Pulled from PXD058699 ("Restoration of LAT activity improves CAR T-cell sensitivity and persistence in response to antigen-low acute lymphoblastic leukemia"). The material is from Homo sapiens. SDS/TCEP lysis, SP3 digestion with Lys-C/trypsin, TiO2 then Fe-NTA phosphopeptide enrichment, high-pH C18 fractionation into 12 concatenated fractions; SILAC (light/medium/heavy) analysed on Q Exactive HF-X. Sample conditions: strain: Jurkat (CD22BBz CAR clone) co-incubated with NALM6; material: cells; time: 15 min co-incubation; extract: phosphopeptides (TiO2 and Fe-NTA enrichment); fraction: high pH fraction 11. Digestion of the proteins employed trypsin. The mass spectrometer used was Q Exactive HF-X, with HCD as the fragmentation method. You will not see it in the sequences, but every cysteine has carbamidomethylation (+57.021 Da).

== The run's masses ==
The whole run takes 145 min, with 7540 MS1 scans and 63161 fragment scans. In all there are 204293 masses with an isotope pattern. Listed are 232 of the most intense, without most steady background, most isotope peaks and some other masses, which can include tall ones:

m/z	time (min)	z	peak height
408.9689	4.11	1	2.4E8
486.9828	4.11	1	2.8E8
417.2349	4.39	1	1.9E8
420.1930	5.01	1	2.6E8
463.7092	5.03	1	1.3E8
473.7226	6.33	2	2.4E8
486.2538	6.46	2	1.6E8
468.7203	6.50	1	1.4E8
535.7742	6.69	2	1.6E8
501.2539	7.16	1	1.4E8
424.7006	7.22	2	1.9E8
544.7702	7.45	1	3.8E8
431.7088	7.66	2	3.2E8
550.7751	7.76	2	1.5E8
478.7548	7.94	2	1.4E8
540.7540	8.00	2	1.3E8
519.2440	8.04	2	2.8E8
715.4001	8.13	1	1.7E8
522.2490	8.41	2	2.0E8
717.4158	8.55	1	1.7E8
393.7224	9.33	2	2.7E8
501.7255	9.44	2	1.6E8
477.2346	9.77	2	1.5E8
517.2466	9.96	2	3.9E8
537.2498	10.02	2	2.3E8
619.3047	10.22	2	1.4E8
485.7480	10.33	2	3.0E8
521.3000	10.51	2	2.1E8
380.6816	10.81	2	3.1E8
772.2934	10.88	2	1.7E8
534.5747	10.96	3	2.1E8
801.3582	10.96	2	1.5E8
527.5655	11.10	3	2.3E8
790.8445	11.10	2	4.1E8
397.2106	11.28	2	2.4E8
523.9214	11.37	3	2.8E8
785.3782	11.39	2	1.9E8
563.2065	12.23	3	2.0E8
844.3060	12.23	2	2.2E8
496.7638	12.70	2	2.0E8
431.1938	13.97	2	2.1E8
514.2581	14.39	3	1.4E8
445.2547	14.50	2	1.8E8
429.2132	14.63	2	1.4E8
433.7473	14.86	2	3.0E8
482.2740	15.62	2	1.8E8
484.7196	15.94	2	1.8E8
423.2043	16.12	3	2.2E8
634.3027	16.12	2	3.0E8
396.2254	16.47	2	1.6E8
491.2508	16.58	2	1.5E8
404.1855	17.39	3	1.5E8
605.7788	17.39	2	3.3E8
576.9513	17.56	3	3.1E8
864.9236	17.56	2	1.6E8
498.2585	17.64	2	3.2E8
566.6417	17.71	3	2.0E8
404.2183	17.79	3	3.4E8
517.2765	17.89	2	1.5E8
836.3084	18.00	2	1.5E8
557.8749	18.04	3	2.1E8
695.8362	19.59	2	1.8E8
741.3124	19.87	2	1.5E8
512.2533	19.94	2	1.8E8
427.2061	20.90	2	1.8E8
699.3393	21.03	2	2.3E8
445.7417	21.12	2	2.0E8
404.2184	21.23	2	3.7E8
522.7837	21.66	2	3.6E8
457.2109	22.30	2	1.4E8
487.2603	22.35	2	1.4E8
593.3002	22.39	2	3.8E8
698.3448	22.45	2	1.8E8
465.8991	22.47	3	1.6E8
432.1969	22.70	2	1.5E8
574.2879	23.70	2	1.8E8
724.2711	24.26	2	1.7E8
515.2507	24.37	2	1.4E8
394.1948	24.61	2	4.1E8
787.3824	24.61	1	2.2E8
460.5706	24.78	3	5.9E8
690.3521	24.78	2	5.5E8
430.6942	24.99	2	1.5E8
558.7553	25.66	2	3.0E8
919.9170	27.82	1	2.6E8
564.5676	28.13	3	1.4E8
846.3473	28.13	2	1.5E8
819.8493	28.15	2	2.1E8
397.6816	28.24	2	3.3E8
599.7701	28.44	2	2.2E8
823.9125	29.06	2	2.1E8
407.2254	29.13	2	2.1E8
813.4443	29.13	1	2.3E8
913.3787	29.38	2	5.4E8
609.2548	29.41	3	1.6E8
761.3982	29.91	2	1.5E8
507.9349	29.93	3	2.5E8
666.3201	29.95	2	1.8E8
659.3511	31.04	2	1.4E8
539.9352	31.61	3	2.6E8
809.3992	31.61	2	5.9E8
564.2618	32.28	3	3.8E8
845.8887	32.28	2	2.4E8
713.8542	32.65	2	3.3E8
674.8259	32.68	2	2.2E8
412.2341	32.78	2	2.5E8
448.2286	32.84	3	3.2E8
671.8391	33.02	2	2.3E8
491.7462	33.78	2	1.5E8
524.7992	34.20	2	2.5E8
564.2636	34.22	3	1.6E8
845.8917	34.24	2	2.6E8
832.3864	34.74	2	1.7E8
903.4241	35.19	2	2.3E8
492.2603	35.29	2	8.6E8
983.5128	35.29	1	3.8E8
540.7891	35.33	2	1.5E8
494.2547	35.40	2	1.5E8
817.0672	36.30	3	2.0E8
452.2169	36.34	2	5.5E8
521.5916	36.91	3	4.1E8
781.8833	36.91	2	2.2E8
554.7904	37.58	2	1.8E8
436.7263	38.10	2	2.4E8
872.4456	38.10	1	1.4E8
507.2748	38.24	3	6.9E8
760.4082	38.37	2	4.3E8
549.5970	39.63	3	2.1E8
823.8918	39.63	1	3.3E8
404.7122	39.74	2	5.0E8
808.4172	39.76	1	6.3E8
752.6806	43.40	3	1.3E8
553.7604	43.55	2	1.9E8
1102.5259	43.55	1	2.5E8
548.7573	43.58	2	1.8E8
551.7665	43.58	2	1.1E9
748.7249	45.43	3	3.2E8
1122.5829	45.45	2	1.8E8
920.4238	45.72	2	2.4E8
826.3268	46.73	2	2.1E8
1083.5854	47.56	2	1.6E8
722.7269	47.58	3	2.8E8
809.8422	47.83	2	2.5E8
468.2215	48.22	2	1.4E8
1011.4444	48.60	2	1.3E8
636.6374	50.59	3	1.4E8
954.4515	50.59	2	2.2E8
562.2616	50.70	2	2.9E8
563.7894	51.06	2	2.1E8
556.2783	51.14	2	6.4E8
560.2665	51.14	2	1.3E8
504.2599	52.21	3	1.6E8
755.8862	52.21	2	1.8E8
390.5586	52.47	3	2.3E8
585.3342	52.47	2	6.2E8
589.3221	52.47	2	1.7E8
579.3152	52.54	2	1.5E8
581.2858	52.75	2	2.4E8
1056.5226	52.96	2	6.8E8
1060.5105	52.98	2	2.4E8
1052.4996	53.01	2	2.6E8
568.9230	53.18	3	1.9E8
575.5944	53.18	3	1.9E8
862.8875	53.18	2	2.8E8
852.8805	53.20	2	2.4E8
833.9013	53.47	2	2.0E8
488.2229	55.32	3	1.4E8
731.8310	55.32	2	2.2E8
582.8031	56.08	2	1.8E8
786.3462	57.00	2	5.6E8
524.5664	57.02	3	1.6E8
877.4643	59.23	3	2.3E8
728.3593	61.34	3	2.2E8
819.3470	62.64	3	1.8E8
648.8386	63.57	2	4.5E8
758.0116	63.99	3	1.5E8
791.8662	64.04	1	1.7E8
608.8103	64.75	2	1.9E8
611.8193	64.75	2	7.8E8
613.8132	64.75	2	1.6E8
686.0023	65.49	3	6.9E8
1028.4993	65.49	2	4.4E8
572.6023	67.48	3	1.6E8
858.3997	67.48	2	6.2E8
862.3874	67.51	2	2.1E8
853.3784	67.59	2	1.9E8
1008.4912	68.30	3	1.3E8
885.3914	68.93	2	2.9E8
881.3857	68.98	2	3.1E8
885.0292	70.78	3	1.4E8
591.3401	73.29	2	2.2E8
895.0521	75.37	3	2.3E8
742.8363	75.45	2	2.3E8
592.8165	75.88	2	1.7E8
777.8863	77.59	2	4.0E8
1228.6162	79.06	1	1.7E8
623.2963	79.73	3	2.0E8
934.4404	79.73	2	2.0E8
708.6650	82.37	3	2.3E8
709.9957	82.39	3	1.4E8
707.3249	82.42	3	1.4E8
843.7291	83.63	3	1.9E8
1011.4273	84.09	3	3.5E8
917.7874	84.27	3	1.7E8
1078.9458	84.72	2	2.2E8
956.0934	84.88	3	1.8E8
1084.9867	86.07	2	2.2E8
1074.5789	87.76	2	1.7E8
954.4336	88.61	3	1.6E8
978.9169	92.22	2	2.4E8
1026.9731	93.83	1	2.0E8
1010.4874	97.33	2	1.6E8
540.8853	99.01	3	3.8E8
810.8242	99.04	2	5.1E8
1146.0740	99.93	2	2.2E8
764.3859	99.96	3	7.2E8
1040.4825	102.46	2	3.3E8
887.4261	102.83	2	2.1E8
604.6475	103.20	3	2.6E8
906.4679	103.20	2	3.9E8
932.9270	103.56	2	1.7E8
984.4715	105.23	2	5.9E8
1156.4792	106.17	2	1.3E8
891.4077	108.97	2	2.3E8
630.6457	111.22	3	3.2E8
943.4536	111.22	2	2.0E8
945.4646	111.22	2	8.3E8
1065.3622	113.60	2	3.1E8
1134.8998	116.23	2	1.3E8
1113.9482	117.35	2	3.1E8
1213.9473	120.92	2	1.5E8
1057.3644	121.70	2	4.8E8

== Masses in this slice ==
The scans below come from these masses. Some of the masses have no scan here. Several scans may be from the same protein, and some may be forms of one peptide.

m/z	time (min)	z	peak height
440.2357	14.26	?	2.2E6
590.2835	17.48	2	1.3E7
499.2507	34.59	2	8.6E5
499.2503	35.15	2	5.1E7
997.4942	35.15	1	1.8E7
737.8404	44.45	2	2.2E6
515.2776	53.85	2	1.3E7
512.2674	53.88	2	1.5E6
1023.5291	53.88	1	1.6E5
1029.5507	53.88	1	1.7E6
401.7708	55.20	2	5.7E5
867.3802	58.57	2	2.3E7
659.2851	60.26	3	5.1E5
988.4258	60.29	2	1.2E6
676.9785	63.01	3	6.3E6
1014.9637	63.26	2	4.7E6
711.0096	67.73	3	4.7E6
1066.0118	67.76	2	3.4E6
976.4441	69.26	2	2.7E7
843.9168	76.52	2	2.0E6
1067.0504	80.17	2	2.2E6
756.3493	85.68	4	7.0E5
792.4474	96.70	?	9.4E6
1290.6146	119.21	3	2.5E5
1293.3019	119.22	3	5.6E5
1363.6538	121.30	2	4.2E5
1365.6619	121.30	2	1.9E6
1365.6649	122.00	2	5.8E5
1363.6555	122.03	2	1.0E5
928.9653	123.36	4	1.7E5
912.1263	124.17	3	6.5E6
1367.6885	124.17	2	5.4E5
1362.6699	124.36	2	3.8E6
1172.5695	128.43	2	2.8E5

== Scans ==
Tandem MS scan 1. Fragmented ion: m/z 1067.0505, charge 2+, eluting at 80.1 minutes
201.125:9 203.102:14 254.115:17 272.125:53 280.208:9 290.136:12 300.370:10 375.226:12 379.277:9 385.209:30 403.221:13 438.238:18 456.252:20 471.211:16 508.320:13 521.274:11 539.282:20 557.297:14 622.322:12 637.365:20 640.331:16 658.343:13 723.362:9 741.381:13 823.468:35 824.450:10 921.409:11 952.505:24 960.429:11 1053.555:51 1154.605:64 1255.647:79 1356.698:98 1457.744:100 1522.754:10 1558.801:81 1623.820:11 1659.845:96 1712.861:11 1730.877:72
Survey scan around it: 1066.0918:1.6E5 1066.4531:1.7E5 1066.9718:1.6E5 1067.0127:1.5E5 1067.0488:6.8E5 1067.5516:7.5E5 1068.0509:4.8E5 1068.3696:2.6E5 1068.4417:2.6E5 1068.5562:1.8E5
Hits:
1. TTSIATTTTTTTESVEEVVR[Label:13C(6)] (99%)
Fragment assignments:
mz,ion
201.125,internal SI
203.102,b2
272.125,b3-H2O
280.208,y2
290.136,b3
375.226,a4
379.277,y3
385.209,b4-H2O
403.221,b4
456.252,b5-H2O
508.320,y4
557.297,b6-H2O
637.365,y5
658.343,b7-H2O
823.468,y7
952.505,y8
1053.555,y9
1154.605,y10
1255.647,y11
1356.698,y12
1457.744,y13
1558.801,y14
1659.845,y15
1712.861,y16-H2O
1730.877,y16

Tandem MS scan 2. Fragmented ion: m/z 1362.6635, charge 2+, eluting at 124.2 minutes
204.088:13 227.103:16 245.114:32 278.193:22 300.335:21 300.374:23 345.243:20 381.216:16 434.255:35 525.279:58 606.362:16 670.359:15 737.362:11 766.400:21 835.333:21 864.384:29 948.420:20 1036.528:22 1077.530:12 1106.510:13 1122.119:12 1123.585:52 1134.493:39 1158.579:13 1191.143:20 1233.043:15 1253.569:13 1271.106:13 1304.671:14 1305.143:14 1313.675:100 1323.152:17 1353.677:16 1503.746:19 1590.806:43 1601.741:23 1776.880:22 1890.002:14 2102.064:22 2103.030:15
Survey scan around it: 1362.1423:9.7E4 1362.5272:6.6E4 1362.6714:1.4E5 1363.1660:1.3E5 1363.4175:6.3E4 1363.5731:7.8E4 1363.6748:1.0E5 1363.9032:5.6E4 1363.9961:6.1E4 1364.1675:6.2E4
Hits:
1. LDRAS[Phospho]PDLWPEQLPGVAEFAASFK (90%)
Fragment assignments:
mz,ion
227.103,internal PE
381.216,y3
525.279,b5-H3PO4
670.359,y6
737.362,b7-H3PO4
835.333,b7
948.420,b8
1036.528,b9-H3PO4
1106.510,a9
1123.585,y11
1134.493,b9
1313.675,prec-H3PO4²⁺
1353.677,prec-H2O²⁺
1503.746,b13-H3PO4
1590.806,y15
1601.741,b13
1776.880,y16
1890.002,y17
2102.064,y19

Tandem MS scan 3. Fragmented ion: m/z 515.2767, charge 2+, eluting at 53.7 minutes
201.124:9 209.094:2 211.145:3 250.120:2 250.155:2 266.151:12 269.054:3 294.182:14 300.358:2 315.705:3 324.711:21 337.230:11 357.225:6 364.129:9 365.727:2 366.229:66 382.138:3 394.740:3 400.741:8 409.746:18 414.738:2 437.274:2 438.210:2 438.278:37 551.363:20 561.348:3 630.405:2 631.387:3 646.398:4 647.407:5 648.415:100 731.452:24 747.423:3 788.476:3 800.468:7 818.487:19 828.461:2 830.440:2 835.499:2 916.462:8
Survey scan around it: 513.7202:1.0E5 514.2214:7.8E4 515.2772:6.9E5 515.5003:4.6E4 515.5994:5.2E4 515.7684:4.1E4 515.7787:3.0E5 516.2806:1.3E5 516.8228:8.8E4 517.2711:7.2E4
Hits:
1. IST[Phospho]PLTGVR[Label:13C(6)] (99%)
Fragment assignments:
mz,ion
201.124,b2
211.145,internal PL
269.054,internal ST[Phospho]
315.705,y6-H2O²⁺
324.711,y6²⁺
337.230,y3
364.129,b3-H2O
366.229,y7-H3PO4²⁺
382.138,b3
409.746,y8-H3PO4²⁺
438.278,y4
551.363,y5
630.405,y6-H2O
631.387,y6-NH3
648.415,y6
731.452,y7-H3PO4
818.487,y8-H3PO4
916.462,y8

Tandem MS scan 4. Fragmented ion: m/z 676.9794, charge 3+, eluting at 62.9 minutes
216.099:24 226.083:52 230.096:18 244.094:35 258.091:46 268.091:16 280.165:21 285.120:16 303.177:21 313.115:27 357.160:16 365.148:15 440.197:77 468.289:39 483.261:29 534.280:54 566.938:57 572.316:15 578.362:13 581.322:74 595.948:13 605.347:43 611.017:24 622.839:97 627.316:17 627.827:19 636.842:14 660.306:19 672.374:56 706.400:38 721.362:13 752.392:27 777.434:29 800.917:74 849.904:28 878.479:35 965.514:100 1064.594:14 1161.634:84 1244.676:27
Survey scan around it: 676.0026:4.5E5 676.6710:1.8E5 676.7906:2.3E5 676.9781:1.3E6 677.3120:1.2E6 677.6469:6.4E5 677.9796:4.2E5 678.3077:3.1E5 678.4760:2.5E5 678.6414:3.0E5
Hits:
1. ENSPCVT[Phospho]PVSTATHSLSR[Label:13C(6)] (99%)
Fragment assignments:
mz,ion
216.099,a2
226.083,b2-H2O
230.096,internal PC-CO
244.094,b2
258.091,internal PC
303.177,y5²⁺
313.115,b3-H2O
357.160,internal PCV
468.289,y4
483.261,y9²⁺
566.938,y15³⁺
572.316,y11-H2O²⁺
581.322,y11²⁺
595.948,y16³⁺
605.347,y5
622.839,y12-H3PO4²⁺
672.374,y13-H3PO4²⁺
706.400,y6
721.362,y13²⁺
752.392,y14-H3PO4²⁺
777.434,y7
800.917,y15-H3PO4²⁺
849.904,y15²⁺
878.479,y8
965.514,y9
1064.594,y10
1161.634,y11
1244.676,y12-H3PO4

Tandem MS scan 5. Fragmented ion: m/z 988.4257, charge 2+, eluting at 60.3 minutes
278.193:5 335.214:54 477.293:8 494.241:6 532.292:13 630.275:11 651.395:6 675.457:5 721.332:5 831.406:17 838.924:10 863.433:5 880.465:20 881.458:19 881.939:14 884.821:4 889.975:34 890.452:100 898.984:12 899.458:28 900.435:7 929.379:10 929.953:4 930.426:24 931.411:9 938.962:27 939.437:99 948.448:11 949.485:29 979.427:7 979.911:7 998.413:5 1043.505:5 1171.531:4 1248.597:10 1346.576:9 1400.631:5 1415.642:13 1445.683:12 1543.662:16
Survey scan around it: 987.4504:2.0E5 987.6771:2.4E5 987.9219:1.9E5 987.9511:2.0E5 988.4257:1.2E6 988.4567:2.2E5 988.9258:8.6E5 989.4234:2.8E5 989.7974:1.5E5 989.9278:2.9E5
Hits:
1. R[Label:13C(6)]LFVENDS[Phospho]PSDGGT[Phospho]PGR[Label:13C(6)] (90%)
Fragment assignments:
mz,ion
335.214,y3
532.292,y6-H3PO4
630.275,y6
651.395,b5
831.406,y9-H3PO4
863.433,b7-NH3
880.465,b7
929.379,y9
939.437,prec-H3PO4²⁺
949.485,b8-H3PO4
979.427,prec-H2O²⁺
979.911,prec-NH3²⁺
998.413,y10-H3PO4
1248.597,b11-H3PO4
1346.576,b11
1543.662,b14-H3PO4

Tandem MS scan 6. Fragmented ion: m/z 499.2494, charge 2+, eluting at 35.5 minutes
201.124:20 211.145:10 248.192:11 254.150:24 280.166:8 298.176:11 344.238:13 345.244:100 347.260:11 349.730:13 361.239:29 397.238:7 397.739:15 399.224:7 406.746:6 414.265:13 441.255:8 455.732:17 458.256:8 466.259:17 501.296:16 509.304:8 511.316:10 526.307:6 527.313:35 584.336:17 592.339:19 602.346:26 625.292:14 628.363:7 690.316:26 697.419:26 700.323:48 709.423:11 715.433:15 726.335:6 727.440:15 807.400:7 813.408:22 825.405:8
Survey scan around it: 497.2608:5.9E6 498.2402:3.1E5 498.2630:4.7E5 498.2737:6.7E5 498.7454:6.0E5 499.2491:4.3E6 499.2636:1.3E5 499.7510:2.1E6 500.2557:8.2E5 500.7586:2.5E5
Hits:
1. SPITSS[Phospho]PPK[Label:2H(4)] (95%)
Fragment assignments:
mz,ion
211.145,internal PI
248.192,y2
280.166,b3-H2O
298.176,b3
345.244,y3
399.224,b4
406.746,y8-H3PO4²⁺
414.265,y4-H3PO4
455.732,y8²⁺
501.296,y5-H3PO4
602.346,y6-H3PO4
700.323,y6
715.433,y7-H3PO4
813.408,y7

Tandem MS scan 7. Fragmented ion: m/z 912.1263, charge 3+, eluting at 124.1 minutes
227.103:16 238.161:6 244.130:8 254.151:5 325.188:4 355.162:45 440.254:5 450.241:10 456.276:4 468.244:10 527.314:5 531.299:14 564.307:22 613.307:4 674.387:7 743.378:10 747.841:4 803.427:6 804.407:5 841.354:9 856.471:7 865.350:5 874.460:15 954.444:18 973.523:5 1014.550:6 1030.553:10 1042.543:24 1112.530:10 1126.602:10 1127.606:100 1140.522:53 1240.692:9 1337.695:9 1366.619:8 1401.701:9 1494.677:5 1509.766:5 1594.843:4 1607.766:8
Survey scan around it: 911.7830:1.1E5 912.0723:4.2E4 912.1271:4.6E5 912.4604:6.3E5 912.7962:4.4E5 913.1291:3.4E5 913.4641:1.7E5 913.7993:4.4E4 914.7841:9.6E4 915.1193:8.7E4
Hits:
1. LDR[Label:13C(6)]AS[Phospho]PDLWPEQLPGVAEFAASFK[Label:2H(4)] (99%)
Fragment assignments:
mz,ion
227.103,internal PE
254.151,internal PGV
325.188,internal PGVA
355.162,internal PEQ
456.276,y4
468.244,internal PEQL
527.314,y5
531.299,b5-H3PO4
564.307,y11²⁺
674.387,y6
743.378,b7-H3PO4
747.841,b12²⁺
803.427,y7
841.354,b7
856.471,b8-H3PO4
874.460,y8
954.444,b8
973.523,y9
1030.553,y10
1042.543,b9-H3PO4
1112.530,a9
1127.606,y11
1140.522,b9
1240.692,y12
1366.619,b11
1494.677,b12
1594.843,y15
1607.766,b13

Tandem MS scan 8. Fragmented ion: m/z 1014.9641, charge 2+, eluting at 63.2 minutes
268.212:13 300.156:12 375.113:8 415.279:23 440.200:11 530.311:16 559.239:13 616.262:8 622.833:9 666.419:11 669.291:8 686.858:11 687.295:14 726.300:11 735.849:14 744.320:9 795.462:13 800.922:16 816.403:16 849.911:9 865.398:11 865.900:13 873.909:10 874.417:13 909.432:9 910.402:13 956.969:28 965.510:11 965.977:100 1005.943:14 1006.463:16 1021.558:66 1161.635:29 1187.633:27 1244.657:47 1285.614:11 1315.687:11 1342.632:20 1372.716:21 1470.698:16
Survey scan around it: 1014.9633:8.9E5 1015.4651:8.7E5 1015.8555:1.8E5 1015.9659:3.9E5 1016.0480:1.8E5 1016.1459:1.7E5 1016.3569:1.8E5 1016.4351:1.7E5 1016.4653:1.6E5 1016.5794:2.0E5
The same neutral mass as scan 4, at another charge and at about the same time. The peaks in common include that scan's y9, y11 and y15²⁺.
Hits:
1. ENSPCVT[Phospho]PVSTATHSLSR[Label:13C(6)] (60%)
Fragment assignments:
mz,ion
622.833,y12-H3PO4²⁺
800.922,y15-H3PO4²⁺
849.911,y15²⁺
965.510,y9
965.977,prec-H3PO4²⁺
1005.943,prec-H2O²⁺
1006.463,prec-NH3²⁺
1161.635,y11
1244.657,y12-H3PO4
1342.632,y12

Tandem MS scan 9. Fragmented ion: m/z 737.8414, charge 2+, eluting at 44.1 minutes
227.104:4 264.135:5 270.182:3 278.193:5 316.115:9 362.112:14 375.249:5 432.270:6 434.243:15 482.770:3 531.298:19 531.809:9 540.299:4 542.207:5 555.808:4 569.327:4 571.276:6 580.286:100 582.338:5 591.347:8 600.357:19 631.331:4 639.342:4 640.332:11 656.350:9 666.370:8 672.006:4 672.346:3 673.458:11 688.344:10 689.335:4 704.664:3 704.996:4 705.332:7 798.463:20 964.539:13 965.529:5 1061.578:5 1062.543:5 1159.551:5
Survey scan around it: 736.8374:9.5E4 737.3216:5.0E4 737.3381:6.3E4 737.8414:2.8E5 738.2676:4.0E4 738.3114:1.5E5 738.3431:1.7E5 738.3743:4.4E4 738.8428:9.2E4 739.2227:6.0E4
Hits:
1. DAEPPS[Phospho]PTPAGPPR[Label:13C(6)] (99%)
Fragment assignments:
mz,ion
227.104,internal EP
278.193,y2
316.115,b3
362.112,internal PPS[Phospho]
375.249,y3
432.270,y4
434.243,y9-H3PO4²⁺
482.770,y10-H3PO4²⁺
531.298,y11-H3PO4²⁺
571.276,y11-H2O²⁺
580.286,y11²⁺
600.357,y6
631.331,y13-H3PO4²⁺
798.463,y8
964.539,y10-H3PO4
1061.578,y11-H3PO4
1159.551,y11

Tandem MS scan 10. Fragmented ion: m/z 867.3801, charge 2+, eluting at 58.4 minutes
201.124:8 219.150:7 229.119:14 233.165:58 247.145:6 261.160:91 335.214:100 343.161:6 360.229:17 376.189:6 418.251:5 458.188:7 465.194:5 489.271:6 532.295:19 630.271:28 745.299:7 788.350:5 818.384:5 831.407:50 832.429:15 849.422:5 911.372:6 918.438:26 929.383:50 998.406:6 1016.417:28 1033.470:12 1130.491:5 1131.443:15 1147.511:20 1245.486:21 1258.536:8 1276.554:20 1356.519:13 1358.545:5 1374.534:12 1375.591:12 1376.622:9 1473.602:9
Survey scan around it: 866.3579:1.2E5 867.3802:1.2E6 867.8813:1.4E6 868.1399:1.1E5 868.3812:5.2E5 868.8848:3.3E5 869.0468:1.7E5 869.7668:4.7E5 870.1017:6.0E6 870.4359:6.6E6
Compared with scan 5, the neutral mass is about 242.09 Da lighter. The peaks in common include scan 5's y3, y6 and y9.
Hits:
1. LFVENDSPSDGGT[Phospho]PGR[Label:13C(6)] (99%)
Fragment assignments:
mz,ion
201.124,internal VE-CO
219.150,internal FV-CO
229.119,internal VE
233.165,a2
247.145,internal FV
261.160,b2
335.214,y3
343.161,internal VEN
360.229,b3
376.189,internal FVE
418.251,y4-H3PO4
458.188,internal VEND
465.194,y9²⁺
489.271,b4
532.295,y6-H3PO4
630.271,y6
745.299,y7
788.350,b7-NH3
818.384,prec-H3PO4²⁺
831.407,y9-H3PO4
911.372,y9-H2O
918.438,y10-H3PO4
929.383,y9
998.406,y10-H2O
1016.417,y10
1033.470,y11-H3PO4
1131.443,y11
1147.511,y12-H3PO4
1245.486,y12
1276.554,y13-H3PO4
1356.519,y13-H2O
1374.534,y13
1473.602,y14

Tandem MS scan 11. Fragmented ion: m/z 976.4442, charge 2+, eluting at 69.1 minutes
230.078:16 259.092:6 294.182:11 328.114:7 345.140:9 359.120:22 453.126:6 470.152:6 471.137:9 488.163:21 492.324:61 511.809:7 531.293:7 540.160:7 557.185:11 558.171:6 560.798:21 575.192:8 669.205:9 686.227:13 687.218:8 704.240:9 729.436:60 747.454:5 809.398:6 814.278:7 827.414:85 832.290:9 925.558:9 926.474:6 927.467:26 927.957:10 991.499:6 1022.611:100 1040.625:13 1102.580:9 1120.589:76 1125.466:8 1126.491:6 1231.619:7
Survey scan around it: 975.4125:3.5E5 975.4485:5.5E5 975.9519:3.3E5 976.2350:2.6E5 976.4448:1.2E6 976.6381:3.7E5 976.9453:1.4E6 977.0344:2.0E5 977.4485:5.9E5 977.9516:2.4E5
Hits:
1. DNEESEQPPVPGT[Phospho]PTLR[Label:13C(6)] (98%)
Fragment assignments:
mz,ion
230.078,b2
259.092,internal EE
294.182,internal PPV
345.140,internal SEQ
359.120,b3
470.152,b4-H2O
471.137,b4-NH3
488.163,b4
492.324,y4
511.809,y10-H3PO4²⁺
557.185,b5-H2O
558.171,b5-NH3
560.798,y10²⁺
575.192,b5
686.227,b6-H2O
687.218,b6-NH3
704.240,b6
729.436,y7-H3PO4
809.398,y7-H2O
814.278,b7-H2O
827.414,y7
832.290,b7
925.558,y9-H3PO4
926.474,y8
1022.611,y10-H3PO4
1102.580,y10-H2O
1120.589,y10
1125.466,b10
1231.619,y11-NH3

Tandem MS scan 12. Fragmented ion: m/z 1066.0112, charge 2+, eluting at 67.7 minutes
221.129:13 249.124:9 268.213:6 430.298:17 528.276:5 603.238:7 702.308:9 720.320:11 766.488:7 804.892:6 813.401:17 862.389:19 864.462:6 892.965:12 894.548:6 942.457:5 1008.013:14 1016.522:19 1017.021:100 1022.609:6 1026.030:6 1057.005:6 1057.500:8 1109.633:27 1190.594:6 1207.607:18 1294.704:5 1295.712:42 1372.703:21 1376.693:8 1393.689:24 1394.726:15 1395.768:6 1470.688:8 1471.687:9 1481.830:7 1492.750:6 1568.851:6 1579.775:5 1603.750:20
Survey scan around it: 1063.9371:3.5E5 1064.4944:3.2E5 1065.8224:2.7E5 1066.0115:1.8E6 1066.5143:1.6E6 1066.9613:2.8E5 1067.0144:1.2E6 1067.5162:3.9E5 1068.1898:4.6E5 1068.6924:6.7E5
Hits:
1. TFSESSVWSQQSSR[Label:13C(6)]PS[Phospho]LK[Label:2H(4)] (95%)
Fragment assignments:
mz,ion
221.129,a2
249.124,b2
430.298,y4-H3PO4
528.276,y4
720.320,b7-H2O
766.488,y7-H3PO4
864.462,y7
892.965,y16-H3PO4²⁺
894.548,y8-H3PO4
1017.021,prec-H3PO4²⁺
1022.609,y9-H3PO4
1057.005,prec-H2O²⁺
1057.500,prec-NH3²⁺
1109.633,y10-H3PO4
1190.594,y10-NH3
1207.607,y10
1295.712,y11-H3PO4
1393.689,y11
1481.830,y13-H3PO4
1492.750,y12
1568.851,y14-H3PO4
1579.775,y13
1603.750,b14

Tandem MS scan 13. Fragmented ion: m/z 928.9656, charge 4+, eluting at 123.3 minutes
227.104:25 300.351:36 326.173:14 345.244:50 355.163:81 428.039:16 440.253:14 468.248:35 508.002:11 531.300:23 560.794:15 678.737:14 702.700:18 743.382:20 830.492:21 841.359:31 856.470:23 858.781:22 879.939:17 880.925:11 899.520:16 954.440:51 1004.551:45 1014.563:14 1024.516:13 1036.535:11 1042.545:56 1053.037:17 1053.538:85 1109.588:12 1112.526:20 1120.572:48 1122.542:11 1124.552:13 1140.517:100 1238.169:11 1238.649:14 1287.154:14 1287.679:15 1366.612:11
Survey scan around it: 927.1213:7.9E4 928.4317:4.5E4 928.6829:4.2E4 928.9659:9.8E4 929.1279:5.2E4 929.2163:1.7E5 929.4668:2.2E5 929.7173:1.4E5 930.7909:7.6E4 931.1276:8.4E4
Against scan 7, this peptide measures about 978.48 Da heavier. The peaks in common include scan 7's b7, b8, b9 and b11. Shifted by that mass, divided by the ion's charge: scan 7's y11²⁺ to 1053.538 (y20²⁺ here).
Hits:
1. LDR[Label:13C(6)]AS[Phospho]PDLWPEQLPGVAEFAASFK[Label:2H(4)]S[Phospho]PITSSPPK[Label:2H(4)] (75%)
2. LDR[Label:13C(6)]AS[Phospho]PDLWPEQLPGVAEFAASFK[Label:2H(4)]SPITSS[Phospho]PPK[Label:2H(4)] (5%)
The peaks do not settle the modification site.
Fragment assignments under the best match:
mz,ion
227.104,internal PE
326.173,internal PDL
345.244,y3
355.163,internal PEQ
468.248,internal PEQL
531.300,b5-H3PO4
702.700,y20³⁺
743.382,b7-H3PO4
830.492,y8
841.359,b7
856.470,b8-H3PO4
899.520,y9-H3PO4
954.440,b8
1004.551,y20-H3PO4²⁺
1042.545,b9-H3PO4
1053.538,y20²⁺
1112.526,a9
1140.517,b9
1238.169,y24-H3PO4²⁺
1238.649,y23²⁺
1287.154,y24²⁺
1366.612,b11

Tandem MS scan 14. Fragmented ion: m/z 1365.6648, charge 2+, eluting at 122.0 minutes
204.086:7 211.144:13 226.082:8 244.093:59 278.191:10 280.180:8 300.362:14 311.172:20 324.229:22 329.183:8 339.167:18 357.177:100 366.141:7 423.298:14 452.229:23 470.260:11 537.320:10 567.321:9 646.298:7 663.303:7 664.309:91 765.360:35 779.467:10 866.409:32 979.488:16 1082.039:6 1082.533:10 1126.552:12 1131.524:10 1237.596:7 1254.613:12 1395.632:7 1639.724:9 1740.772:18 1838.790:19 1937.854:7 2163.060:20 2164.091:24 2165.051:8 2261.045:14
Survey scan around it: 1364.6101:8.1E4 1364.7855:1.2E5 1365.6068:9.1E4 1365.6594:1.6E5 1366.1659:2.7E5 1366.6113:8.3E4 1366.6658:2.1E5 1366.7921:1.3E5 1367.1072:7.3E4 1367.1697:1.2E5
Hits:
1. ENIIPLLVTS[Phospho]NSDQFLTTPDGDEK[Label:2H(4)] (50%)
2. ENIIPLLVTSNS[Phospho]DQFLTTPDGDEK[Label:2H(4)] (40%)
3. ENIIPLLVT[Phospho]SNSDQFLTTPDGDEK[Label:2H(4)] (5%)
The peaks do not settle the modification site.
Fragment assignments under the best match:
mz,ion
211.144,internal IP
226.082,b2-H2O
244.093,b2
280.180,y2
324.229,internal IIP
329.183,a3
339.167,b3-H2O
357.177,b3
423.298,internal PLLV
452.229,y4
470.260,b4
567.321,b5
646.298,y6-H2O
664.309,y6
765.360,y7
866.409,y8
979.488,y9
1082.039,y20-H3PO4²⁺
1082.533,y20-H3PO4²⁺ M+1
1126.552,y10
1237.596,y11-NH3
1254.613,y11
1639.724,y15-H3PO4
1740.772,y16-H3PO4
1838.790,y16
1937.854,y17
2163.060,y20-H3PO4
2164.091,b19
2261.045,y20

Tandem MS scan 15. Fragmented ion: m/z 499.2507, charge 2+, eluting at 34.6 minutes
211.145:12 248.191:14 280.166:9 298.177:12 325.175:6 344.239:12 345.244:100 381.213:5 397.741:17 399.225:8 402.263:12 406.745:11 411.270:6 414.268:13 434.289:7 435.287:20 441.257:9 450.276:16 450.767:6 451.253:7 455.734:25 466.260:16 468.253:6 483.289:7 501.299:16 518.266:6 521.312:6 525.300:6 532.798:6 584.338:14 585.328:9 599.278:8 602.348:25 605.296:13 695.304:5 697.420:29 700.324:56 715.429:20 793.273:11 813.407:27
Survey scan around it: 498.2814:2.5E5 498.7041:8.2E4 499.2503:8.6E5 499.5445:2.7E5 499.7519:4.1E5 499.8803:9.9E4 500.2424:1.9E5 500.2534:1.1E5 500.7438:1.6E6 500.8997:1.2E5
Same precursor as scan 6. Recurring here: scan 6's b3, b4, y2, y3, y6, y7 and y8²⁺.
Hits:
1. SPITSS[Phospho]PPK[Label:2H(4)] (95%)
Fragment assignments:
mz,ion
211.145,internal PI
248.191,y2
280.166,b3-H2O
298.177,b3
345.244,y3
381.213,b4-H2O
399.225,b4
406.745,y8-H3PO4²⁺
414.268,y4-H3PO4
455.734,y8²⁺
501.299,y5-H3PO4
599.278,y5
602.348,y6-H3PO4
700.324,y6
715.429,y7-H3PO4
813.407,y7

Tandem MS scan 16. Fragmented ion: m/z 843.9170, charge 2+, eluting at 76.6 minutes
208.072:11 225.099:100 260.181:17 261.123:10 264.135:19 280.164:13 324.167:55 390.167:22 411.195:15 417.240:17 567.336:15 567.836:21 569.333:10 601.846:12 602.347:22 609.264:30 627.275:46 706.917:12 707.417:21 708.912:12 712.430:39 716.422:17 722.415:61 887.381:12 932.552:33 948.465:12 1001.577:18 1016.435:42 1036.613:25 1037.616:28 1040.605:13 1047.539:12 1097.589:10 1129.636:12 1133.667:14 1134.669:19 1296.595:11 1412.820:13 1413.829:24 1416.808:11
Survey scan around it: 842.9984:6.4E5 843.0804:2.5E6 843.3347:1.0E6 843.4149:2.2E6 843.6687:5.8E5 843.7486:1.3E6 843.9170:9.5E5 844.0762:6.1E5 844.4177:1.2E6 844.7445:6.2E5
Hits:
1. LSQMQS[Phospho]PIPLTETR[Label:13C(6)] (85%)
Fragment assignments:
mz,ion
722.415,y6
932.552,y8
1001.577,y9-H3PO4
1129.636,y10-H3PO4

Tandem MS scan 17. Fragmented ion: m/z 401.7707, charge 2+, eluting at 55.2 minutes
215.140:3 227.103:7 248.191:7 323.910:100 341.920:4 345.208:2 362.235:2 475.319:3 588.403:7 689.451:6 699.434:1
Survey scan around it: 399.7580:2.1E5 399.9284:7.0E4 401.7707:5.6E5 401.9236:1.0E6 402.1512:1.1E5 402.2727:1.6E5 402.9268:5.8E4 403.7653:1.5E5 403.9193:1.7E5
Hits:
1. LTLLNPK[Label:2H(4)] (99%)
Fragment assignments:
mz,ion
215.140,b2
248.191,y2
345.208,y3-NH3
362.235,y3
475.319,y4
588.403,y5
689.451,y6

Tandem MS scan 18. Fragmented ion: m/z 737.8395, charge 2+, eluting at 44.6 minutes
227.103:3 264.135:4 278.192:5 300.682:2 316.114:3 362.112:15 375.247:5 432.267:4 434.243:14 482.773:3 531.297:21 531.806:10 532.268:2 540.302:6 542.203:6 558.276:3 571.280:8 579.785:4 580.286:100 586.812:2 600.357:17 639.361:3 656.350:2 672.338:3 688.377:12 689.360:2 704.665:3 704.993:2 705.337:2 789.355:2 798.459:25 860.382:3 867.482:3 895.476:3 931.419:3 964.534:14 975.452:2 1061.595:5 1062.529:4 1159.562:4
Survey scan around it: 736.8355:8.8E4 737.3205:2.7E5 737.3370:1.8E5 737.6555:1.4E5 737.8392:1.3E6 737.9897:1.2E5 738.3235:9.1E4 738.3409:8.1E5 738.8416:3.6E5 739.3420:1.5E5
The same precursor as scan 9 and at about the same time. Shared peaks include that scan's b3, y2, y3, y4, y6, y8, y11 and y11²⁺.
Hits:
1. DAEPPS[Phospho]PTPAGPPR[Label:13C(6)] (99%)
Fragment assignments:
mz,ion
227.103,internal EP
278.192,y2
316.114,b3
362.112,internal PPS[Phospho]
375.247,y3
432.267,y4
434.243,y9-H3PO4²⁺
482.773,y10-H3PO4²⁺
531.297,y11-H3PO4²⁺
571.280,y11-H2O²⁺
580.286,y11²⁺
600.357,y6
798.459,y8
867.482,y9-H3PO4
964.534,y10-H3PO4
1061.595,y11-H3PO4
1159.562,y11

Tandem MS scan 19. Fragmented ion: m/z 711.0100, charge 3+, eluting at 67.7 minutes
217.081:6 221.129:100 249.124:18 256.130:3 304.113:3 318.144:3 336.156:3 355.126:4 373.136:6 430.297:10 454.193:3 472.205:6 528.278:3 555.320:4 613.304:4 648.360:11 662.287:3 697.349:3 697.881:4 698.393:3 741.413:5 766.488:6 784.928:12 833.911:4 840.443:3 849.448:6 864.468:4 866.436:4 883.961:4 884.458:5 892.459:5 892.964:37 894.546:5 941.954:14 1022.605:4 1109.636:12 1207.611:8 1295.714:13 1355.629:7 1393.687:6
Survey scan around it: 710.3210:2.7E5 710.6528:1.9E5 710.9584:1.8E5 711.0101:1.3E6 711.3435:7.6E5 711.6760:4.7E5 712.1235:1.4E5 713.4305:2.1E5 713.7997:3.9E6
Same neutral mass as scan 12, at another charge and at about the same time. Recurring here: scan 12's b2, y4, y7, y10 and y11.
Hits:
1. TFSESSVWSQQSSR[Label:13C(6)]PS[Phospho]LK[Label:2H(4)] (85%)
2. TFSESSVWSQQSS[Phospho]R[Label:13C(6)]PSLK[Label:2H(4)] (5%)
3. TFSESSVWSQQS[Phospho]SR[Label:13C(6)]PSLK[Label:2H(4)] (5%)
The peaks do not settle the modification site.
Fragment assignments under the best match:
mz,ion
217.081,internal SE
221.129,a2
249.124,b2
256.130,y4-NH3²⁺
304.113,internal SES
318.144,b3-H2O
336.156,b3
430.297,y4-H3PO4
528.278,y4
555.320,y10-H3PO4²⁺
648.360,y11-H3PO4²⁺
697.349,y11²⁺
741.413,y13-H3PO4²⁺
766.488,y7-H3PO4
784.928,y14-H3PO4²⁺
833.911,y14²⁺
849.448,y15-H3PO4²⁺
864.468,y7
892.964,y16-H3PO4²⁺
894.546,y8-H3PO4
941.954,y16²⁺
1022.605,y9-H3PO4
1109.636,y10-H3PO4
1207.611,y10
1295.714,y11-H3PO4
1393.687,y11

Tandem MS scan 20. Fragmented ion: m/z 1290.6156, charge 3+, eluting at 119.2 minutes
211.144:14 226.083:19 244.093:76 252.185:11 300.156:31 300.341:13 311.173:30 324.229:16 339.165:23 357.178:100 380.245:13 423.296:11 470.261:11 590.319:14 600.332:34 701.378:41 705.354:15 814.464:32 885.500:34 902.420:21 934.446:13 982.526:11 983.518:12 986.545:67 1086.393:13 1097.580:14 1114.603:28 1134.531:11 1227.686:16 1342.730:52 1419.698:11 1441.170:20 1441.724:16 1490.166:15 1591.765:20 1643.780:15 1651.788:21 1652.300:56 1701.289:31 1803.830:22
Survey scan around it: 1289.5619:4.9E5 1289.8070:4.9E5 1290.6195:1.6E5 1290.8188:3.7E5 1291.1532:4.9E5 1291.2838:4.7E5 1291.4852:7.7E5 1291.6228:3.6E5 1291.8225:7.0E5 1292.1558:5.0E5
Hits:
1. ENIIPLLVTSNSDQFLTT[Phospho]PDGDEKDITQDNSELK (30%)
2. ENIIPLLVTS[Phospho]NSDQFLTTPDGDEKDITQDNSELK (20%)
3. ENIIPLLVTSNS[Phospho]DQFLTTPDGDEKDITQDNSELK (15%)
4. ENIIPLLVTSNSDQFLT[Phospho]TPDGDEKDITQDNSELK (10%)
The peaks do not settle the modification site.
Fragment assignments under the best match:
mz,ion
226.083,b2-H2O
244.093,b2
324.229,internal IIP
339.165,b3-H2O
357.178,b3
423.296,internal PLLV
470.261,b4
590.319,y5
902.420,y16²⁺
934.446,y8
1419.698,y12
1591.765,y14
1651.788,y30-H3PO4²⁺
1652.300,y30-H3PO4²⁺ M+1
1803.830,y16

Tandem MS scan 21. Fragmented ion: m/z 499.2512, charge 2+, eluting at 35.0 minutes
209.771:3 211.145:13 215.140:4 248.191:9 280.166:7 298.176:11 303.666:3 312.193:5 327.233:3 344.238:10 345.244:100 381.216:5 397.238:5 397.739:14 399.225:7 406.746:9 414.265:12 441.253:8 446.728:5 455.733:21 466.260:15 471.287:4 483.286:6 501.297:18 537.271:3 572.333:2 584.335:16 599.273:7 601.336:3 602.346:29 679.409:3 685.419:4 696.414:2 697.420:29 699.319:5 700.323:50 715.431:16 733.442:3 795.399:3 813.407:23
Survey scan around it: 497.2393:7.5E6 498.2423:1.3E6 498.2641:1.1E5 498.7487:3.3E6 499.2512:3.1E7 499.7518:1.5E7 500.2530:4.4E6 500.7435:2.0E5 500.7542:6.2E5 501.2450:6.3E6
Same precursor as scan 15 and at about the same time. Recurring here: scan 15's b3, b4, y2, y3, y5, y6, y7 and y8²⁺.
Hits:
1. SPITSS[Phospho]PPK[Label:2H(4)] (95%)
Fragment assignments:
mz,ion
211.145,internal PI
215.140,internal IT
248.191,y2
280.166,b3-H2O
298.176,b3
312.193,internal PIT
327.233,y3-H2O
345.244,y3
381.216,b4-H2O
399.225,b4
406.746,y8-H3PO4²⁺
414.265,y4-H3PO4
446.728,y8-H2O²⁺
455.733,y8²⁺
501.297,y5-H3PO4
599.273,y5
602.346,y6-H3PO4
700.323,y6
715.431,y7-H3PO4
795.399,y7-H2O
813.407,y7

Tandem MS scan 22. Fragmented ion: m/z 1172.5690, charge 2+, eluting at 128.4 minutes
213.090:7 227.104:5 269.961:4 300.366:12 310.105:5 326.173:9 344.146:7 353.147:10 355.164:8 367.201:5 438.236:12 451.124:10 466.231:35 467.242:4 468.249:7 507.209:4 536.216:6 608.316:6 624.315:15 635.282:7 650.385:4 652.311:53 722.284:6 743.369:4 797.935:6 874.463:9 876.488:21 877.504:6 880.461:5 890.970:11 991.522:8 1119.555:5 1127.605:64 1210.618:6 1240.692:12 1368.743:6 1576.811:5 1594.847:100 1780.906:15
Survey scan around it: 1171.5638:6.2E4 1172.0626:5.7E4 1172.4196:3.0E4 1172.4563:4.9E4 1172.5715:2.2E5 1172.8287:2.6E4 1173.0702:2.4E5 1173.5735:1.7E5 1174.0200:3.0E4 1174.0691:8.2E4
Compared with scan 7, this peptide measures about 390.23 Da lighter. Shared peaks include that scan's y8, y11, y12 and y15. Shifted by that mass: that scan's b7 to 451.124 (b4 here).
Hits:
1. AS[Phospho]PDLWPEQLPGVAEFAASFK[Label:2H(4)] (90%)
Fragment assignments:
mz,ion
213.090,internal PD
227.104,internal PE
326.173,internal PDL
353.147,b4-H3PO4
355.164,internal PEQ
451.124,b4
466.231,b5-H3PO4
468.249,internal PEQL
652.311,b6-H3PO4
797.935,y15²⁺
874.463,y8
890.970,y16²⁺
1119.555,b10-H3PO4
1127.605,y11
1240.692,y12
1368.743,y13
1594.847,y15
1780.906,y16

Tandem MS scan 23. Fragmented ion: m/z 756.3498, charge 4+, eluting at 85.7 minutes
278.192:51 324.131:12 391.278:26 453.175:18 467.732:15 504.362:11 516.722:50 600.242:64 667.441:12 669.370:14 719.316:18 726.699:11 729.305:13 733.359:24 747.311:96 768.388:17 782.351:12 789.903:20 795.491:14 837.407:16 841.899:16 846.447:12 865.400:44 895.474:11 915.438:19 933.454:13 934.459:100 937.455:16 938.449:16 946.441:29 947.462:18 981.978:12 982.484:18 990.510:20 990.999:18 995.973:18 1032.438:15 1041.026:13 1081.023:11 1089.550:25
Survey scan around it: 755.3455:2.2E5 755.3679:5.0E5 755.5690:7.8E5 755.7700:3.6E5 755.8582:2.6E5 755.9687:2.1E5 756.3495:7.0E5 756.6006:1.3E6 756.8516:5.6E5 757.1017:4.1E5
Hits:
1. HGEEFFPTSNSLLHGTHVPS[Phospho]TEEIDR[Label:13C(6)] (95%)
Fragment assignments:
mz,ion
324.131,b3
453.175,b4
467.732,y8-H3PO4²⁺
516.722,b9²⁺
600.242,b5
719.316,a6
729.305,b6-H2O
733.359,y13-H3PO4²⁺
747.311,b6
768.388,y6
782.351,y13²⁺
789.903,y14-H3PO4²⁺
837.407,y7-H3PO4
846.447,y15-H3PO4²⁺
934.459,y8-H3PO4
946.441,b17²⁺
990.510,y18-H3PO4²⁺
995.973,b18²⁺
1032.438,b9
1041.026,y19-H3PO4²⁺
1089.550,y20-H3PO4²⁺

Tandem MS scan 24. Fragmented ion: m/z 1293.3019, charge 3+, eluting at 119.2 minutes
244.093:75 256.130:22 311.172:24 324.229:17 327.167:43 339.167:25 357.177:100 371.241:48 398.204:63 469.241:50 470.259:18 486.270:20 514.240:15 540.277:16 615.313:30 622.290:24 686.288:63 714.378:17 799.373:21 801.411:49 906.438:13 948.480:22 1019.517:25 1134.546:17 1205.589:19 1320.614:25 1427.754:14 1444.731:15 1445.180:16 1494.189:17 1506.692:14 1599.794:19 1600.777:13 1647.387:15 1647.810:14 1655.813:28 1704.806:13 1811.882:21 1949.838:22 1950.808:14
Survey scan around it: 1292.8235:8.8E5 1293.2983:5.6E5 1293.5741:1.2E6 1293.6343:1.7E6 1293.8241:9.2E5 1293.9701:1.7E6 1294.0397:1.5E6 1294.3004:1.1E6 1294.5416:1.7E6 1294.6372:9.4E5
Hits:
1. ENIIPLLVTSNSDQFLTT[Phospho]PDGDEK[Label:2H(4)]DITQDNSELK[Label:2H(4)] (20%)
2. ENIIPLLVTS[Phospho]NSDQFLTTPDGDEK[Label:2H(4)]DITQDNSELK[Label:2H(4)] (10%)
3. ENIIPLLVTSNSDQFLT[Phospho]TPDGDEK[Label:2H(4)]DITQDNSELK[Label:2H(4)] (10%)
4. ENIIPLLVTSNS[Phospho]DQFLTTPDGDEK[Label:2H(4)]DITQDNSELK[Label:2H(4)] (10%)
The peaks do not settle the modification site.
Fragment assignments under the best match:
mz,ion
244.093,b2
324.229,internal IIP
339.167,b3-H2O
357.177,b3
470.259,b4
714.378,y12²⁺
906.438,y16²⁺
1427.754,y12
1494.189,y27-H3PO4²⁺
1599.794,y14
1655.813,y30-H3PO4²⁺
1704.806,y30²⁺
1811.882,y16

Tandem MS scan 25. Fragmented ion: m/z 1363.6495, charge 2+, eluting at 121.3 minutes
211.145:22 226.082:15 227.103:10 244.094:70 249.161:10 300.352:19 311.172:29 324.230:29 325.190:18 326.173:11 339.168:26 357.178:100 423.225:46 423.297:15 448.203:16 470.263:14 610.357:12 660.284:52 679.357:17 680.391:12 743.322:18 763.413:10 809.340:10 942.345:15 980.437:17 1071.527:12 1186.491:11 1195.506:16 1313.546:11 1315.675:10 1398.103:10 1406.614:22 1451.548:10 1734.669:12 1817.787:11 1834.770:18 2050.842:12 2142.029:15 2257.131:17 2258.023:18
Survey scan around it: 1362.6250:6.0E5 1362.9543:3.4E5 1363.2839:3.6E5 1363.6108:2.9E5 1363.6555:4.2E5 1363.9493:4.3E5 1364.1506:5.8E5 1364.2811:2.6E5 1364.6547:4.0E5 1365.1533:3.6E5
Hits:
1. ENIIPLLVTSNSDQFLTT[Phospho]PDGDEK (85%)
Fragment assignments:
mz,ion
211.145,internal IP
226.082,b2-H2O
244.094,b2
324.230,internal IIP
339.168,b3-H2O
357.178,b3
423.297,internal PLLV
448.203,y4
470.263,b4
660.284,y6
680.391,b6
743.322,y7-H3PO4
942.345,y8
1313.546,y11-NH3

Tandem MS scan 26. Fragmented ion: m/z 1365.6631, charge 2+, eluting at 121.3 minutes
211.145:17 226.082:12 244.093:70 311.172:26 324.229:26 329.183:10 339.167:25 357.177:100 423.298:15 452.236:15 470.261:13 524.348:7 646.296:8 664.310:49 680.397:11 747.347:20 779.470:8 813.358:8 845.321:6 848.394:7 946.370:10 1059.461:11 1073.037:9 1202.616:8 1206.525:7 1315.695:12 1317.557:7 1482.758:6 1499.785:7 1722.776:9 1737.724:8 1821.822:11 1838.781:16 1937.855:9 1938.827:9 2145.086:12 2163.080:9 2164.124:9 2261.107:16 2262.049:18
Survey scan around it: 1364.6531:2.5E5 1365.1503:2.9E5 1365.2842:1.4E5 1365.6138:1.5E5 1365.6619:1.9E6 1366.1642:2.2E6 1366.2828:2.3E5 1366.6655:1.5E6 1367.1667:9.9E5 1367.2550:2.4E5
Relative to scan 25, this peptide measures about 4.03 Da heavier. Recurring here: that scan's b2, b3, b4 and b6. Moved by the same mass: scan 25's y4 to 452.236, y6 to 664.310, y8 to 946.370.
Hits:
1. ENIIPLLVTSNSDQFLTT[Phospho]PDGDEK[Label:2H(4)] (99%)
Fragment assignments:
mz,ion
211.145,internal IP
226.082,b2-H2O
244.093,b2
324.229,internal IIP
329.183,a3
339.167,b3-H2O
357.177,b3
423.298,internal PLLV
452.236,y4
470.261,b4
524.348,internal PLLVT
646.296,y6-H2O
664.310,y6
680.397,b6
747.347,y7-H3PO4
845.321,y7
848.394,y8-H3PO4
946.370,y8
1059.461,y9
1206.525,y10
1317.557,y11-NH3
1737.724,y15
1838.781,y16
1937.855,y17
2163.080,y20-H3PO4
2261.107,b20-H2O
2262.049,b20-NH3

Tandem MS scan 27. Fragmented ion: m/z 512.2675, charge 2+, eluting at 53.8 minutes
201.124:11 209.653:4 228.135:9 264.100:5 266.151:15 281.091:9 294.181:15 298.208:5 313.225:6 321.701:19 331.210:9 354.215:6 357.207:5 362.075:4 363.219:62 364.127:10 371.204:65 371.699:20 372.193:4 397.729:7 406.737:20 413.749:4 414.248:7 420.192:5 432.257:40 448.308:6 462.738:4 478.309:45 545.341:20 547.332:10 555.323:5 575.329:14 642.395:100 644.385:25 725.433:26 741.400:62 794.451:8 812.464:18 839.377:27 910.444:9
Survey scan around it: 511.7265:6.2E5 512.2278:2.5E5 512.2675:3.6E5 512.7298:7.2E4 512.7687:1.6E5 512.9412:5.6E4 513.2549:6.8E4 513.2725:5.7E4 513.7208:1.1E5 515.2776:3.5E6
Relative to scan 3, this peptide measures about 6.02 Da lighter. Recurring here: that scan's b2. Shifted by that mass, divided by the ion's charge: scan 3's y3 to 331.210, y4 to 432.257, y5 to 545.341, y6 to 642.395, y6²⁺ to 321.701.
Hits:
1. IST[Phospho]PLTGVR (99%)
Fragment assignments:
mz,ion
201.124,b2
321.701,y6²⁺
331.210,y3
363.219,y7-H3PO4²⁺
364.127,b3-H2O
406.737,y8-H3PO4²⁺
414.248,y4-H2O
432.257,y4
545.341,y5
642.395,y6
725.433,y7-H3PO4
812.464,y8-H3PO4
910.444,y8

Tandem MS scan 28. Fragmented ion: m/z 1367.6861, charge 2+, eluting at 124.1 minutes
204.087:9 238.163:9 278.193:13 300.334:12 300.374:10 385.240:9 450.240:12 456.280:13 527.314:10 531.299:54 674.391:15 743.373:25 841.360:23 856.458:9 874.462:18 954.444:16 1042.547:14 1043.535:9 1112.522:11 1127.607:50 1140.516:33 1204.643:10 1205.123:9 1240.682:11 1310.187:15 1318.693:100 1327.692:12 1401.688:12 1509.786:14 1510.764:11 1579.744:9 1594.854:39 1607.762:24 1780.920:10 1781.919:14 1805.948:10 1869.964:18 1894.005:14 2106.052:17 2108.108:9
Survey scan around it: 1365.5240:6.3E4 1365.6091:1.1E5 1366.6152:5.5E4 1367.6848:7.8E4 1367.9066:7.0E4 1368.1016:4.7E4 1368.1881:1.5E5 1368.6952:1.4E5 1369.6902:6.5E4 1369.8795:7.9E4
Same neutral mass as scan 7, at another charge and at about the same time. Recurring here: that scan's b13, y4, y5, y6, y8, y11, y12 and y15.
Hits:
1. LDR[Label:13C(6)]AS[Phospho]PDLWPEQLPGVAEFAASFK[Label:2H(4)] (99%)
Fragment assignments:
mz,ion
385.240,y3
456.280,y4
527.314,y5
531.299,b5-H3PO4
674.391,y6
743.373,b7-H3PO4
841.360,b7
856.458,b8-H3PO4
874.462,y8
954.444,b8
1042.547,b9-H3PO4
1112.522,a9
1127.607,y11
1140.516,b9
1204.643,y22-H3PO4²⁺
1240.682,y12
1318.693,prec-H3PO4²⁺
1509.786,b13-H3PO4
1594.854,y15
1607.762,b13
1780.920,y16
1781.919,y16 M+1
1894.005,y17
2106.052,y19

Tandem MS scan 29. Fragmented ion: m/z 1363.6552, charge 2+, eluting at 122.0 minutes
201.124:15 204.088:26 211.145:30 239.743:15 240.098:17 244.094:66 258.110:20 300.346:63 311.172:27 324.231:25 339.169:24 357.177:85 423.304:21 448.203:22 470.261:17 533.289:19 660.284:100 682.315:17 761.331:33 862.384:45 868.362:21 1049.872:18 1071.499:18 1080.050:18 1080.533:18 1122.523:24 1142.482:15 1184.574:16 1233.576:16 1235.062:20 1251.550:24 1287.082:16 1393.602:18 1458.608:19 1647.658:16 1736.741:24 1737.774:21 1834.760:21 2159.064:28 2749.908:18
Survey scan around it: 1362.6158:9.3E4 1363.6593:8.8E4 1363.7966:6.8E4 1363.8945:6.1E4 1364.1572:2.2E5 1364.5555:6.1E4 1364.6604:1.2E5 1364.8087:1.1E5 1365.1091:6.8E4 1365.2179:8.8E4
Hits:
1. ENIIPLLVTSNS[Phospho]DQFLTTPDGDEK (45%)
2. ENIIPLLVTS[Phospho]NSDQFLTTPDGDEK (30%)
3. ENIIPLLVT[Phospho]SNSDQFLTTPDGDEK (15%)
The peaks do not settle the modification site.
Fragment assignments under the best match:
mz,ion
201.124,internal VT
211.145,internal IP
244.094,b2
324.231,internal IIP
339.169,b3-H2O
357.177,b3
448.203,y4
470.261,b4
660.284,y6
761.331,y7
862.384,y8
1071.499,y19-H2O²⁺
1122.523,y10
1233.576,y11-NH3
1834.760,y16
2159.064,y20-H3PO4

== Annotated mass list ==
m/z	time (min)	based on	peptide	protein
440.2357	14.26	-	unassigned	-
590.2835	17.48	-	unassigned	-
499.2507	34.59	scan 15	SPITSS[Phospho]PPK[Label:2H(4)]	LIN52
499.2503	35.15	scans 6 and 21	SPITSS[Phospho]PPK[Label:2H(4)]	LIN52
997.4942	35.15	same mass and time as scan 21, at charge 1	SPITSS[Phospho]PPK[Label:2H(4)]	LIN52
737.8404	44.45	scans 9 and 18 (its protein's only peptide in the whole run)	DAEPPS[Phospho]PTPAGPPR[Label:13C(6)]	ADCY6 (rests on one peptide)
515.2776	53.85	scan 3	IST[Phospho]PLTGVR[Label:13C(6)]	RBL2
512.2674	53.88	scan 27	IST[Phospho]PLTGVR	RBL2
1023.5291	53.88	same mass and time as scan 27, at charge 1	IST[Phospho]PLTGVR	RBL2
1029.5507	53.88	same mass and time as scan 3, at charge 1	IST[Phospho]PLTGVR[Label:13C(6)]	RBL2
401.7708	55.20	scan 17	LTLLNPK[Label:2H(4)]	ACLY
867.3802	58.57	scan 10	LFVENDSPSDGGT[Phospho]PGR[Label:13C(6)]	RBL2
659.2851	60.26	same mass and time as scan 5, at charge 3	R[Label:13C(6)]LFVENDS[Phospho]PSDGGT[Phospho]PGR[Label:13C(6)]	RBL2
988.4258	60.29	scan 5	R[Label:13C(6)]LFVENDS[Phospho]PSDGGT[Phospho]PGR[Label:13C(6)]	RBL2
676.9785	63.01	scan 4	ENSPCVT[Phospho]PVSTATHSLSR[Label:13C(6)]	RBL2
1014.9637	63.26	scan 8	ENSPCVT[Phospho]PVSTATHSLSR[Label:13C(6)] (uncertain)	RBL2, if the peptide is right
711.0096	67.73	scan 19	TFSESSVWSQQSSR[Label:13C(6)]PS[Phospho]LK[Label:2H(4)] (site uncertain)	ABCC4
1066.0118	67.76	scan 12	TFSESSVWSQQSSR[Label:13C(6)]PS[Phospho]LK[Label:2H(4)]	ABCC4
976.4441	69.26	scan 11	DNEESEQPPVPGT[Phospho]PTLR[Label:13C(6)]	ABCC4
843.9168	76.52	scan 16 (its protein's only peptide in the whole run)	LSQMQS[Phospho]PIPLTETR[Label:13C(6)]	CTU2 (rests on one peptide)
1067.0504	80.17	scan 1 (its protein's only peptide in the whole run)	TTSIATTTTTTTESVEEVVR[Label:13C(6)]	APP (rests on one peptide)
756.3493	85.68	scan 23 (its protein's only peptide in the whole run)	HGEEFFPTSNSLLHGTHVPS[Phospho]TEEIDR[Label:13C(6)]	SYF2 (rests on one peptide)
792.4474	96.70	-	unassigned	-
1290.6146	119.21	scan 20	ENIIPLLVTSNSDQFLTT[Phospho]PDGDEKDITQDNSELK (only a guess)	TAPT1, if the peptide is right
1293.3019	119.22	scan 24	ENIIPLLVTSNSDQFLTT[Phospho]PDGDEK[Label:2H(4)]DITQDNSELK[Label:2H(4)] (only a guess)	TAPT1, if the peptide is right
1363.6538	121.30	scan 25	ENIIPLLVTSNSDQFLTT[Phospho]PDGDEK	TAPT1
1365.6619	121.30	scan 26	ENIIPLLVTSNSDQFLTT[Phospho]PDGDEK[Label:2H(4)]	TAPT1
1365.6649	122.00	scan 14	ENIIPLLVTS[Phospho]NSDQFLTTPDGDEK[Label:2H(4)] (site uncertain)	TAPT1
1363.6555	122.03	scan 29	ENIIPLLVTSNS[Phospho]DQFLTTPDGDEK (site uncertain)	TAPT1
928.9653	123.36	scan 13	LDR[Label:13C(6)]AS[Phospho]PDLWPEQLPGVAEFAASFK[Label:2H(4)]S[Phospho]PITSSPPK[Label:2H(4)] (site uncertain)	LIN52
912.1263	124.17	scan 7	LDR[Label:13C(6)]AS[Phospho]PDLWPEQLPGVAEFAASFK[Label:2H(4)]	LIN52
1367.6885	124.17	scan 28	LDR[Label:13C(6)]AS[Phospho]PDLWPEQLPGVAEFAASFK[Label:2H(4)]	LIN52
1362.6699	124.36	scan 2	LDRAS[Phospho]PDLWPEQLPGVAEFAASFK	LIN52
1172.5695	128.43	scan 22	AS[Phospho]PDLWPEQLPGVAEFAASFK[Label:2H(4)]	LIN52

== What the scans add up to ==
- Scans 2, 6, 7, 13, 15, 21, 22 and 28: 4 peptides of Protein lin-52 homolog (LIN52, Q52LA3). These scans cover residues 24-56 of its 116 residues.
- Scans 3, 4, 5, 10 and 27: 4 peptides of Retinoblastoma-like protein 2 (RBL2, Q08999). These scans cover residues 399-407, 411-428 and 681-697 of its 1139 residues. Scan 8 may belong here too.
- Scans 11, 12 and 19: 2 peptides of ATP-binding cassette sub-family C member 4 (ABCC4, O15439). These scans cover residues 634-650 and 653-670 of its 1325 residues.